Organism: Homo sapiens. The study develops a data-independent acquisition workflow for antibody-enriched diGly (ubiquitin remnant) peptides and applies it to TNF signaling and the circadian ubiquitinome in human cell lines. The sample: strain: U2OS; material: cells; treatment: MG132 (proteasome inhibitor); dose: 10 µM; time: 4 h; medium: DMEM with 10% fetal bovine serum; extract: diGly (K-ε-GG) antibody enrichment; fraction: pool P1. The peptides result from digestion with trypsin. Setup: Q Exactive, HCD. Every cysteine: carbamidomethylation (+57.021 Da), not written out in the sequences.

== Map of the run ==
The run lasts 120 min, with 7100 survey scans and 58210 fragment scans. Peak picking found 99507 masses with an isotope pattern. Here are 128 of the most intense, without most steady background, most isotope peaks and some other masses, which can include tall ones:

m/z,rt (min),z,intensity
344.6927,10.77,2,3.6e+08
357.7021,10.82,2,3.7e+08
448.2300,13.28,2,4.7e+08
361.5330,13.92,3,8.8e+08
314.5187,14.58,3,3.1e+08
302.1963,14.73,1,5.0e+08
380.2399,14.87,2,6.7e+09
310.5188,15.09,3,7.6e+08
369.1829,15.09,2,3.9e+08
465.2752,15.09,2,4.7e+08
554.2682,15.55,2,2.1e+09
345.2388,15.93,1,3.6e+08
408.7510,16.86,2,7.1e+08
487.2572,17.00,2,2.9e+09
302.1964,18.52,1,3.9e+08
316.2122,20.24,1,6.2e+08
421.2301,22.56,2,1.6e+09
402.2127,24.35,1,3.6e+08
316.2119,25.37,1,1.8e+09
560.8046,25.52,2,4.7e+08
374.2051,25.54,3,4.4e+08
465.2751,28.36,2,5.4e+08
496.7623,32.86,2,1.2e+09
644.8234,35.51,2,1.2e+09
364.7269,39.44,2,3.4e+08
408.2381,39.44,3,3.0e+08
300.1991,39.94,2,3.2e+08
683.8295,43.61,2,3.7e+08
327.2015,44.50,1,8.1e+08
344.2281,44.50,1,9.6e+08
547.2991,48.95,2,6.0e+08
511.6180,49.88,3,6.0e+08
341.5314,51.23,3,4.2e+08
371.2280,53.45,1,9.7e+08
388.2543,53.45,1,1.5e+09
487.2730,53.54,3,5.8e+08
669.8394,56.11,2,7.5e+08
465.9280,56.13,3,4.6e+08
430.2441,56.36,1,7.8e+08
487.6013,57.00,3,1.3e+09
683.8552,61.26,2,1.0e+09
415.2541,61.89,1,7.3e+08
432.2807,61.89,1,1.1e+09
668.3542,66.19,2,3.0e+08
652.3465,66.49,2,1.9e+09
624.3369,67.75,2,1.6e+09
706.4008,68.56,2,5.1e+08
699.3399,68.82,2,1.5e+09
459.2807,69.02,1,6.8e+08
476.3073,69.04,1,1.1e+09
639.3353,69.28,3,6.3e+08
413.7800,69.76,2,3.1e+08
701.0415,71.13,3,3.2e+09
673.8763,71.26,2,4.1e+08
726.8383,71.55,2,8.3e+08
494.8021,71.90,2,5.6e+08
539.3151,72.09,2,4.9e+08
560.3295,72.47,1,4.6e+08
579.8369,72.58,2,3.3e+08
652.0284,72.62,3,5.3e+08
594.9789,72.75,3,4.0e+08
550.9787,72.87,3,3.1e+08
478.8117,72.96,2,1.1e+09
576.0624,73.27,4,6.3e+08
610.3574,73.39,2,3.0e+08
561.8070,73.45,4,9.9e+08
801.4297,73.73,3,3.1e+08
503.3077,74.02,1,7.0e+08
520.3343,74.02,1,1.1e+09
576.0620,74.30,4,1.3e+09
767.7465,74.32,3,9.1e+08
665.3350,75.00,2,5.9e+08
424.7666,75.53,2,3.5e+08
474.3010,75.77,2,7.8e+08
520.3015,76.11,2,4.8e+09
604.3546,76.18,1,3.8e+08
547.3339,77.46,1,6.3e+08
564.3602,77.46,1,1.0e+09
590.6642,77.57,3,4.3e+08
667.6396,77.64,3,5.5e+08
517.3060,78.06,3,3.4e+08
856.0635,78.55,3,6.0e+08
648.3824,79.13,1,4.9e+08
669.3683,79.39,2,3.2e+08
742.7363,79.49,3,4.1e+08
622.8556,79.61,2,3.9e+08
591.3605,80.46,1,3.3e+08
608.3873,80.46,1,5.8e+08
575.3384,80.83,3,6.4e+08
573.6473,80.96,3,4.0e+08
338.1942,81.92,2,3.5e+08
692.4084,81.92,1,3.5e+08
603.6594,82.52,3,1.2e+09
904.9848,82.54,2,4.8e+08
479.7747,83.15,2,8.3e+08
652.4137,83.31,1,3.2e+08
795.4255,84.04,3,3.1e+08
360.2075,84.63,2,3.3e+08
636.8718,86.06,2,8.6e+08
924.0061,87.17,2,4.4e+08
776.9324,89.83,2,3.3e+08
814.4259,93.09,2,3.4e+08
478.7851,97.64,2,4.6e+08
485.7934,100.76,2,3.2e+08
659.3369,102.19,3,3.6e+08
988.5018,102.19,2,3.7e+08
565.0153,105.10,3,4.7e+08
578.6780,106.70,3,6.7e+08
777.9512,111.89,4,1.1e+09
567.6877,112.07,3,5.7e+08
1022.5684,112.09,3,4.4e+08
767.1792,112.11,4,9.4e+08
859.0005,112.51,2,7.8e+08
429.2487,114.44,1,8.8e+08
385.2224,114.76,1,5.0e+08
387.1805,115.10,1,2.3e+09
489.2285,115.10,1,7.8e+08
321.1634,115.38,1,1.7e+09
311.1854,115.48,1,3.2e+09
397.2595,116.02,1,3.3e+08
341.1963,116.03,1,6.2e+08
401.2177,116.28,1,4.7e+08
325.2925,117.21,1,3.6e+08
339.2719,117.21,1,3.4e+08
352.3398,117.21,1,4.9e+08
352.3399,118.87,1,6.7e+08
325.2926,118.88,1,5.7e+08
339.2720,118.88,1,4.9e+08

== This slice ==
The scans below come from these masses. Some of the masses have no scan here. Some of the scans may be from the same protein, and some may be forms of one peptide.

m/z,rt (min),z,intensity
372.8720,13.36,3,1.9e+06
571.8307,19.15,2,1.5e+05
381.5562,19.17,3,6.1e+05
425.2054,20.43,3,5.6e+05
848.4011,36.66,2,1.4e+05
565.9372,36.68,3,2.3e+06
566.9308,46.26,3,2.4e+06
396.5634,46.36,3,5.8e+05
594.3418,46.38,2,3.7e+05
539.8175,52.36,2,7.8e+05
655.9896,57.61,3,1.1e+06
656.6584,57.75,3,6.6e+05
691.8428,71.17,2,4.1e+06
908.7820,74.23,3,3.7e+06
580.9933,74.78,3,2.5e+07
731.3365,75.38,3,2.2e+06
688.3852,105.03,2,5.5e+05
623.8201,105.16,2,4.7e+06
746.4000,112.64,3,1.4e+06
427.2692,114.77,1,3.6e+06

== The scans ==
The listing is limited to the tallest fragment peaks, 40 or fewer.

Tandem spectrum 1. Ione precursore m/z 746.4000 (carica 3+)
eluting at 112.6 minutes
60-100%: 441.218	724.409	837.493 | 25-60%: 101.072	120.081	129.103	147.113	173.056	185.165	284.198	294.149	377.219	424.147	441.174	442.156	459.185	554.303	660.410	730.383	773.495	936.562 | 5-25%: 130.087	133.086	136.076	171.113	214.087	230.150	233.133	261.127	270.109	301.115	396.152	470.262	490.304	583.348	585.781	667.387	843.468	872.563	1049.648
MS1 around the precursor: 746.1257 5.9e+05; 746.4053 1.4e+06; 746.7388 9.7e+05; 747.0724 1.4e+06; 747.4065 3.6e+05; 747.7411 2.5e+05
Peaks accounted for: y1 +K = 147.11, y2 +M[Oxidation] = 294.15, y3 +F = 441.22, y4 +I = 554.30, y5 +L = 667.39, y6 +G = 724.41, y7 +L = 837.49, y8 +V = 936.56, y9 +I = 1049.65, b2 +GD = 173.06, b3 +Q = 301.12, b5 +GT = 459.19, y1-H2O = 129.10, y1-NH3 = 130.09, y2-CH4SO = 230.15, y3-CH4SO = 377.22, y4-CH4SO = 490.30, y6-CH4SO = 660.41, y7-CH4SO = 773.50, y8-CH4SO = 872.56, b5-H2O = 441.17, b5-NH3 = 442.16, int GL = 171.11, int LM[Oxidation]-CO = 233.13, int LM[Oxidation] = 261.13, int GLL = 284.20, int PTTGL = 470.26, int PTTGLL = 583.35, immonium Q = 101.07, immonium F = 120.08
Rank 1: GDQGTPTTGLLM[Oxidation]IVLGLIFM[Oxidation]K, 0.99
Protein: Non-structural maintenance of chromosomes element 3 homolog (NSMCE3, Q96MG7)

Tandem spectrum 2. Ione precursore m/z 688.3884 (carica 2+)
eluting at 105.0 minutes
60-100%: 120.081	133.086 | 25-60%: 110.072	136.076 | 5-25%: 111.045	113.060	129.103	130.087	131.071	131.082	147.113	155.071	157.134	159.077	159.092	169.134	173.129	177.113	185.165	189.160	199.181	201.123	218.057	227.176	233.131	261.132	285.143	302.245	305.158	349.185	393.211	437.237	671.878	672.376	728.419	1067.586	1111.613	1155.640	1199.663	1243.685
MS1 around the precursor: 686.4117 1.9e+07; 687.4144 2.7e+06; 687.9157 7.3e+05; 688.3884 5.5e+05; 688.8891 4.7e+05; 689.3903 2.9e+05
Peaks accounted for: -
Rank 1: no peptide assigned

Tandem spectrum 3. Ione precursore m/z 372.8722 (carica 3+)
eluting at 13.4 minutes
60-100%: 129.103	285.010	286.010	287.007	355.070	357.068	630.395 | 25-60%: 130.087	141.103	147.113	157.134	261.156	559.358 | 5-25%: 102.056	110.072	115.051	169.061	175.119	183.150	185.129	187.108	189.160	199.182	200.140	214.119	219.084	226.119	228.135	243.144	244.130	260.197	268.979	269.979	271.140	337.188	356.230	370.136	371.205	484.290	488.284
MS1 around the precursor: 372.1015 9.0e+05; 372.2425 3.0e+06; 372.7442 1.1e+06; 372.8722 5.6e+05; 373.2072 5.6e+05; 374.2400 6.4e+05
Peaks accounted for: y1 +K = 147.11, y2 +N = 261.16, y4 +NI = 488.28, b2 +LK[GG] = 356.23, y1-H2O = 129.10, y1-NH3 = 130.09, y2-H2O = 243.14, y2-NH3 = 244.13, immonium E = 102.06
Rank 1: LK[GG]EGSNINK, 0.90
Protein: Kinesin-like protein KIF13A (KIF13A, Q9H1H9) (or a close relative)

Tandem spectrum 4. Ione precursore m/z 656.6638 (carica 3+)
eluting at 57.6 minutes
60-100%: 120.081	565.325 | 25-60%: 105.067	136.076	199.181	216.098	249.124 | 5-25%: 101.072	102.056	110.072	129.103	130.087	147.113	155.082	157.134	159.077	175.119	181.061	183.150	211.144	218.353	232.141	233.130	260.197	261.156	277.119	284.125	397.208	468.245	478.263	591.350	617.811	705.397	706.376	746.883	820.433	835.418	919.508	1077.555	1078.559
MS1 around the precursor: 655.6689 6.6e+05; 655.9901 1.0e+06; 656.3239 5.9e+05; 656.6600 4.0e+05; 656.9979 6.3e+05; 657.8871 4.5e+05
Peaks accounted for: y1 +R = 175.12, y4 +TTT = 478.26, y5 +I = 591.35, y6 +D = 706.38, y7 +E = 835.42, y8 +K[GG] = 1077.56, b2 +SQ = 216.10, immonium Q = 101.07, immonium E = 102.06, immonium Y = 136.08, y8 M+1 = 1078.56
Rank 1: SQDGPYQIK[GG]EDITTTR with an M+2 precursor, 0.90
Protein: Receptor-type tyrosine-protein phosphatase S (PTPRS, Q13332)

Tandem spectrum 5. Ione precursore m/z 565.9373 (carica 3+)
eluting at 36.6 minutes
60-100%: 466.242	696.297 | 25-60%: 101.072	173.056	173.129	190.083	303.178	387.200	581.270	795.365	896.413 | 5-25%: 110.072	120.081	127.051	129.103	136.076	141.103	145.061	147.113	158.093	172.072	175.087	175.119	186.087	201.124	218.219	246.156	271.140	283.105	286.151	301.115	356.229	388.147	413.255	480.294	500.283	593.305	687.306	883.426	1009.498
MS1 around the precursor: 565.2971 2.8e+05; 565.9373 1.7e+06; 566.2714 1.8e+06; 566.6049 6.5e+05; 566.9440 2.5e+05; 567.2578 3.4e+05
Peaks accounted for: y1 +R = 175.12, y2 +A = 246.16, y3 +G = 303.18, y4 +Y = 466.24, y5 +D = 581.27, y6 +D = 696.30, y7 +V = 795.37, y8 +T = 896.41, y9 +I = 1009.50, b2 +DG = 173.06, b3 +Q = 301.12, b4 +S = 388.15, b6 +GK[GG] = 687.31, y1-NH3 = 158.09, y3-NH3 = 286.15, b3-H2O = 283.11, b8-H2O = 883.43, a2 = 145.06, int TV-CO = 173.13, int GQ = 186.09, int TV = 201.12, int K[GG]I = 356.23, int SGK[GG] = 387.20, int GK[GG]I = 413.26, int SGK[GG]I = 500.28, immonium Q = 101.07, immonium Y = 136.08
Rank 1: DGQSGK[GG]ITVDDYGAR, 0.99
Protein: Pikachurin (EGFLAM, Q63HQ2)

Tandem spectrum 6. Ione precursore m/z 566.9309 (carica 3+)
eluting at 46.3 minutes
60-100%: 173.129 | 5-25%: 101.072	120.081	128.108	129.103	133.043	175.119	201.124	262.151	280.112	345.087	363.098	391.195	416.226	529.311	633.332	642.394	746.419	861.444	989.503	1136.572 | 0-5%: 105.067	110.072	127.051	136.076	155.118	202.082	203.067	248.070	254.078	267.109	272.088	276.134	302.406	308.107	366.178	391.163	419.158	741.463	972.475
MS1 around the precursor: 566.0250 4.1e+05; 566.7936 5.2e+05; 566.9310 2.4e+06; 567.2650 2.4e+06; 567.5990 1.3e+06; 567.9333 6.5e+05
Peaks accounted for: y1 +R = 175.12, y2 +S = 262.15, y3 +E = 391.20, y4 +K[GG] = 633.33, y5 +L = 746.42, y6 +D = 861.44, y7 +Q = 989.50, y8 +F = 1136.57, b2 +TV = 201.12, y7-NH3 = 972.48, a2 = 173.13, int DS = 203.07, int SC = 248.07, int FQ = 276.13, int CF-CO = 280.11, int CF = 308.11, int DSC-H2O = 345.09, int DSC = 363.10, int FQD = 391.16, immonium Q = 101.07, immonium F = 120.08, immonium C(cam) = 133.04
Rank 1: TVDSCFQDLK[GG]ESR, 0.99
Protein: Leucine zipper transcription factor-like protein 1 (LZTFL1, Q9NQ48)

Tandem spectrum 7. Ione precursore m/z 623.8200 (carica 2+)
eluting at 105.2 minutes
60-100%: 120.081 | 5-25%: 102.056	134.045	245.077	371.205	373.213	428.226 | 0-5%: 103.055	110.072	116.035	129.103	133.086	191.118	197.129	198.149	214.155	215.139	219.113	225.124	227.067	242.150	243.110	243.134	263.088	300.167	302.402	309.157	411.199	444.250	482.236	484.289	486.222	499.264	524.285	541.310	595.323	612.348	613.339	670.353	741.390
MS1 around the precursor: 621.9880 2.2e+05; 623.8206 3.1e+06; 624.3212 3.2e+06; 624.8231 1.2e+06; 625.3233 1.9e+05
Peaks accounted for: -
Rank 1: no peptide assigned

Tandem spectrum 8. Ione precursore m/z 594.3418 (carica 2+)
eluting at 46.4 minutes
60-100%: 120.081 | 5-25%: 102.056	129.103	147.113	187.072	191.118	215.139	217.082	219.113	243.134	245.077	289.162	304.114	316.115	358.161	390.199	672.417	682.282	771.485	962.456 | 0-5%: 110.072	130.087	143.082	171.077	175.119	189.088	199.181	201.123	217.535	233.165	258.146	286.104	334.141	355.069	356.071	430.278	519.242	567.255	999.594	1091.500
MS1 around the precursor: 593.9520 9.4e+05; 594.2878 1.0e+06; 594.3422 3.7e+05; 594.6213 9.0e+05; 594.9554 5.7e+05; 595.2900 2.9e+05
Peaks accounted for: y1 +R = 175.12, y4 +AIA = 430.28, y5 +K[GG] = 672.42, y6 +V = 771.49, y8 +DI = 999.59, b2 +ST = 189.09, b3 +D = 304.11, b2-H2O = 171.08, b3-H2O = 286.10
Rank 1: STDIVK[GG]AIAR, 0.90
Protein: NADH dehydrogenase [ubiquinone] flavoprotein 1, mitochondrial (NDUFV1, P49821)

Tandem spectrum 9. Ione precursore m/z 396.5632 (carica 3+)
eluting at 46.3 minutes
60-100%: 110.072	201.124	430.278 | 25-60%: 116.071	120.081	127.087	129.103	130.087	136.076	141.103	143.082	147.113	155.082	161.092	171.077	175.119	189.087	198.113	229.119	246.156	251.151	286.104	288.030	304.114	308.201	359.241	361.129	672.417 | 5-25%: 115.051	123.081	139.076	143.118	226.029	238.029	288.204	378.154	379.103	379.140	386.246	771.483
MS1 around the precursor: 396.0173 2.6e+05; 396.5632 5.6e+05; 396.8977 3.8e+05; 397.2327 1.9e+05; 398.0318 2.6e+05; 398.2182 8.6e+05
The same neutral mass as scan 8, in a different charge state and at about the same time. Recurring here: that scan's b2, b3, y1, y4, y5 and y6.
Peaks accounted for: y1 +R = 175.12, y2 +A = 246.16, y3 +I = 359.24, y4 +A = 430.28, y5 +K[GG] = 672.42, y6 +V = 771.48, y6^2+ = 386.25, b2 +ST = 189.09, b3 +D = 304.11, b2-H2O = 171.08, b3-H2O = 286.10, a2 = 161.09
Rank 1: STDIVK[GG]AIAR, 0.99
Protein: NADH dehydrogenase [ubiquinone] flavoprotein 1, mitochondrial (NDUFV1, P49821)

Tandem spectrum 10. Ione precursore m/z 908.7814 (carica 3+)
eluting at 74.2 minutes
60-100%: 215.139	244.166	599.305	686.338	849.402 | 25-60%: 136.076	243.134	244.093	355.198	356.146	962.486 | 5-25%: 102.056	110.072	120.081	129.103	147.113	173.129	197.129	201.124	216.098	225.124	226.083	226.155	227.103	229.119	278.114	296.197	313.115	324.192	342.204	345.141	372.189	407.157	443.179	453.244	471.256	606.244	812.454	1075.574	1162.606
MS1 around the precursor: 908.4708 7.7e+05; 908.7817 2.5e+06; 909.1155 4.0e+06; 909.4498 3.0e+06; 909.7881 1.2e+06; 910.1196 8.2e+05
Peaks accounted for: y1 +K = 147.11, y2 +P = 244.17, y5 +PEE = 599.31, y6 +S = 686.34, y7 +Y = 849.40, y8 +L = 962.49, y9 +L = 1075.57, y10 +S = 1162.61, b2 +EL = 243.13, b3 +V = 342.20, b6 +EK[GG]V = 812.45, y1-H2O = 129.10, y2-H2O = 226.16, y3-H2O = 355.20, b2-H2O = 225.12, b3-H2O = 324.19, a1 = 102.06, a2 = 215.14, int VT-CO = 173.13, int VT = 201.12, int TN = 216.10, int NE-H2O = 226.08, int PE = 227.10, int VE = 229.12, int NE = 244.09, int YN = 278.11, int TNE = 345.14, int PEE = 356.15, int EK[GG] = 372.19, int NEY = 407.16, int SPEE = 443.18, int VEK[GG]-H2O = 453.24, int VEK[GG] = 471.26, immonium Y = 136.08
Rank 1: ELVEK[GG]VTNEYNESLLYSPEEPK, 0.99
Protein: NAD kinase 2, mitochondrial (NADK2, Q4G0N4)

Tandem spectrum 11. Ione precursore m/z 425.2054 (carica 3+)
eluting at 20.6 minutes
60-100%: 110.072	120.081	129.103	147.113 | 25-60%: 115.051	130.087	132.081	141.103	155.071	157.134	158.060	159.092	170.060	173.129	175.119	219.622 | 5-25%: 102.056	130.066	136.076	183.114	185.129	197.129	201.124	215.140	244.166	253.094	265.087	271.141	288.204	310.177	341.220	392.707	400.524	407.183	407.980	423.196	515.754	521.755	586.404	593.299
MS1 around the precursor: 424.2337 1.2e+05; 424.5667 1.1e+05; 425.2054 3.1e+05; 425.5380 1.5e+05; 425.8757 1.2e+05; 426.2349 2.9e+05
Peaks accounted for: y1 +K = 147.11, y5 = 593.30, y7^2+ +DH = 423.20, y1-H2O = 129.10, y1-NH3 = 130.09, immonium H = 110.07, immonium W = 159.09
Rank 1: WK[GG]DHADM[Oxidation]LK, 0.90
Protein: Vitamin K-dependent gamma-carboxylase (GGCX, P38435)

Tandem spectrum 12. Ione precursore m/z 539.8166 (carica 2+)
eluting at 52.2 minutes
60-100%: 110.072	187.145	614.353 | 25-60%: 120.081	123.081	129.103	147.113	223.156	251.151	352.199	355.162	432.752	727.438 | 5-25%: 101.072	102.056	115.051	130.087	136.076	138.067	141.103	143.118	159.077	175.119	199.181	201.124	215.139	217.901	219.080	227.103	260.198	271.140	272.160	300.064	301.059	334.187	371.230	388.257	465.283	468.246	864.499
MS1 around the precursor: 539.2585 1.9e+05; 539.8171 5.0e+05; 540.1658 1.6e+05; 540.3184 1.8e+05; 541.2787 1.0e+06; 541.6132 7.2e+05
Peaks accounted for: y1 +K = 147.11, y2 +L = 260.20, y3 +Q = 388.26, y5 +PE = 614.35, y6 +L = 727.44, y7 +H = 864.50, y7^2+ = 432.75, b2 +TI = 215.14, b3 +H = 352.20, b4 +L = 465.28, y1-H2O = 129.10, y1-NH3 = 130.09, y3-NH3 = 371.23, b3-H2O = 334.19, a2 = 187.15, int IH-CO = 223.16, int PE = 227.10, int IH = 251.15, int PEQ = 355.16, int LPEQ = 468.25, immonium Q = 101.07, immonium E = 102.06, immonium H = 110.07
Rank 1: TIHLPEQLK, 0.99
Protein: Testis-expressed protein 10 (TEX10, Q9NXF1)

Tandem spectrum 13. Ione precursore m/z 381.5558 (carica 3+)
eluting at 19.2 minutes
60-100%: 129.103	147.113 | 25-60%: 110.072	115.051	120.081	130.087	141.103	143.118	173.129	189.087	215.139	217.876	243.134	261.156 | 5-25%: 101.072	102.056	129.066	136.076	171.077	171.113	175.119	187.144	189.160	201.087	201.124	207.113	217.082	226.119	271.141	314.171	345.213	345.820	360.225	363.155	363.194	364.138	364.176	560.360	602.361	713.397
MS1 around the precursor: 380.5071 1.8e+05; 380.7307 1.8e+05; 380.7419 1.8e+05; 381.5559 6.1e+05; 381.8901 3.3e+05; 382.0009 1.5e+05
Peaks accounted for: y1 +K = 147.11, y2 +N = 261.16, y3 +V = 360.23, y4 +K[GG] = 602.36, b2 +IE = 243.13, b3 +A = 314.17, y1-H2O = 129.10, y1-NH3 = 130.09, y5-NH3 = 713.40, a2 = 215.14, immonium Q = 101.07, immonium E = 102.06
Rank 1: IEAVQK[GG]VNK, 0.99
Protein: Hepatoma-derived growth factor-related protein 2 (HDGFL2, Q7Z4V5)

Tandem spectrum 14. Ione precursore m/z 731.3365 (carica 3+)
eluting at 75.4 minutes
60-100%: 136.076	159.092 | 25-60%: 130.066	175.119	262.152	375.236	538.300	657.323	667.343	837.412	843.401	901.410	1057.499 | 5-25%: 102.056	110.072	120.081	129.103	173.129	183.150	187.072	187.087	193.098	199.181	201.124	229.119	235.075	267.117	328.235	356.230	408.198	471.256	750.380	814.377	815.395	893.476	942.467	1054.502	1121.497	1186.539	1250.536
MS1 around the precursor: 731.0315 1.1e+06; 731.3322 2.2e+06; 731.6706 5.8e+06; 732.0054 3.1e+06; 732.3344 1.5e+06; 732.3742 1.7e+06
Peaks accounted for: y1 +R = 175.12, y2 +S = 262.15, y3 +L = 375.24, y4 +Y = 538.30, y5 +E = 667.34, y6 +M[Oxidation] = 814.38, y7 +S = 901.41, y9 +GY = 1121.50, y10 +E = 1250.54, b2 +K[GG]L = 356.23, b3 +D = 471.26, b5 +AD = 657.32, b6 +W = 843.40, b7 +V = 942.47, y6-CH4SO = 750.38, y7-CH4SO = 837.41, y9-CH4SO = 1057.50, y10-CH4SO = 1186.54, a2 = 328.24, int LS-CO = 173.13, int DA = 187.07, int LS = 201.12, int LD = 229.12, int SM[Oxidation] = 235.08, immonium E = 102.06, immonium Y = 136.08, immonium W = 159.09
Rank 1: K[GG]LDADWVEGYSM[Oxidation]EYLSR, 0.99
Protein: Vitamin K-dependent gamma-carboxylase (GGCX, P38435)

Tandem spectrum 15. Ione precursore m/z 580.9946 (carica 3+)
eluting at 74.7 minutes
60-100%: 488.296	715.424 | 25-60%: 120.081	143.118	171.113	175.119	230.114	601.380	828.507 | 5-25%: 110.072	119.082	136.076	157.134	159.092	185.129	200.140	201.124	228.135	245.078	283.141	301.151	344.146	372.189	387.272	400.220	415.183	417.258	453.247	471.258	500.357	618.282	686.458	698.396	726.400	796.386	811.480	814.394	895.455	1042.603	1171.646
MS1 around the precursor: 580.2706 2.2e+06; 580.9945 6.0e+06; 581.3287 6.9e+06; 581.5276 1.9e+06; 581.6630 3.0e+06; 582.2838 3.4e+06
Peaks accounted for: y1 +R = 175.12, y2 +K[GG] = 417.26, y3 +A = 488.30, y4 +I = 601.38, y5 +N = 715.42, y6 +L = 828.51, y8 +DV = 1042.60, y9 +E = 1171.65, b2 +VA = 171.11, b4 +TQ = 400.22, b5 +A = 471.26, b8 +VED = 814.39, y5-NH3 = 698.40, y6-NH3 = 811.48, y12-H2O^2+ = 726.40, b5-H2O = 453.25, b8-H2O = 796.39, b9-H2O = 895.46, a2 = 143.12, int IA-CO = 157.13, int IA = 185.13, int LN-CO = 200.14, int LN = 228.14, int TQ = 230.11, int ED = 245.08, int ATQ-H2O = 283.14, int ATQ = 301.15, int VED = 344.15, int ATQA = 372.19, int AVED = 415.18
Rank 1: VATQAVEDVLNIAK[GG]R, 0.99
Protein: NAD kinase 2, mitochondrial (NADK2, Q4G0N4)

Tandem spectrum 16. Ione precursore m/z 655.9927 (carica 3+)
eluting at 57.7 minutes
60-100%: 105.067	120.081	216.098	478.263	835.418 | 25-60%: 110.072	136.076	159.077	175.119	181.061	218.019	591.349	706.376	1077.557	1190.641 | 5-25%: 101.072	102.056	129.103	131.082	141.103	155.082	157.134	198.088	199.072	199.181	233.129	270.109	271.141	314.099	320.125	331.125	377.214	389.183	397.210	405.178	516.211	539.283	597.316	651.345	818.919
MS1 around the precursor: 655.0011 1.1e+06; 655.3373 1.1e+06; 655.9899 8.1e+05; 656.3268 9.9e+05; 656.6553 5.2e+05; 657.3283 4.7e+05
Peaks accounted for: y1 +R = 175.12, y3 +TT = 377.21, y4 +T = 478.26, y5 +I = 591.35, y6 +D = 706.38, y7 +E = 835.42, y8 +K[GG] = 1077.56, y8^2+ = 539.28, y9 +I = 1190.64, b2 +SQ = 216.10, b3 +D = 331.13, y10-NH3^2+ = 651.35, b2-H2O = 198.09, b2-NH3 = 199.07, b3-NH3 = 314.10, int GP = 155.08, int DGP = 270.11, int PYQ = 389.18, immonium Q = 101.07, immonium E = 102.06, immonium Y = 136.08
Rank 1: SQDGPYQIK[GG]EDITTTR, 0.99
Protein: Receptor-type tyrosine-protein phosphatase S (PTPRS, Q13332)

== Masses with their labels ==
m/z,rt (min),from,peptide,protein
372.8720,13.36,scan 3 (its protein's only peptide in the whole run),LK[GG]EGSNINK,KIF13A (or a close relative) (rests on one peptide)
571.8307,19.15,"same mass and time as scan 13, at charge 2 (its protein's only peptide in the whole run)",IEAVQK[GG]VNK,HDGFL2 (rests on one peptide)
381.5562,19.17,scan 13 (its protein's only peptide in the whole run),IEAVQK[GG]VNK,HDGFL2 (rests on one peptide)
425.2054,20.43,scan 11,WK[GG]DHADM[Oxidation]LK,GGCX
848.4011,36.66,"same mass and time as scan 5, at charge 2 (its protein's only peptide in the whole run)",DGQSGK[GG]ITVDDYGAR,EGFLAM (rests on one peptide)
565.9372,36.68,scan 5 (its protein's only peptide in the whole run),DGQSGK[GG]ITVDDYGAR,EGFLAM (rests on one peptide)
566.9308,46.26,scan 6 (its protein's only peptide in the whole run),TVDSCFQDLK[GG]ESR,LZTFL1 (rests on one peptide)
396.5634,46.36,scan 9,STDIVK[GG]AIAR,NDUFV1
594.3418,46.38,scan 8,STDIVK[GG]AIAR,NDUFV1
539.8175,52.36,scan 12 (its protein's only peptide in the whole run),TIHLPEQLK,TEX10 (rests on one peptide)
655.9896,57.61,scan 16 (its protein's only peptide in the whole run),SQDGPYQIK[GG]EDITTTR,PTPRS (rests on one peptide)
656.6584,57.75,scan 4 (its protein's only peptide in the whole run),SQDGPYQIK[GG]EDITTTR with an M+2 precursor,PTPRS (rests on one peptide)
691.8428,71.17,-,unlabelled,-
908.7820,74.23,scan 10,ELVEK[GG]VTNEYNESLLYSPEEPK,NADK2
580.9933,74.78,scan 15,VATQAVEDVLNIAK[GG]R,NADK2
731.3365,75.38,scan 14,K[GG]LDADWVEGYSM[Oxidation]EYLSR,GGCX
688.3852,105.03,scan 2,unlabelled,-
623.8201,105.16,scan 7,unlabelled,-
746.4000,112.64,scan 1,GDQGTPTTGLLM[Oxidation]IVLGLIFM[Oxidation]K,NSMCE3
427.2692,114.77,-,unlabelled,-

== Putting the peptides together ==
- Scans 10 and 15: 2 peptides of NAD kinase 2, mitochondrial (NADK2, Q4G0N4). These scans cover residues 326-340 and 351-372 of its 442 residues.
- Scans 11 and 14: 2 peptides of Vitamin K-dependent gamma-carboxylase (GGCX, P38435). These scans cover residues 218-234 and 437-445 of its 758 residues.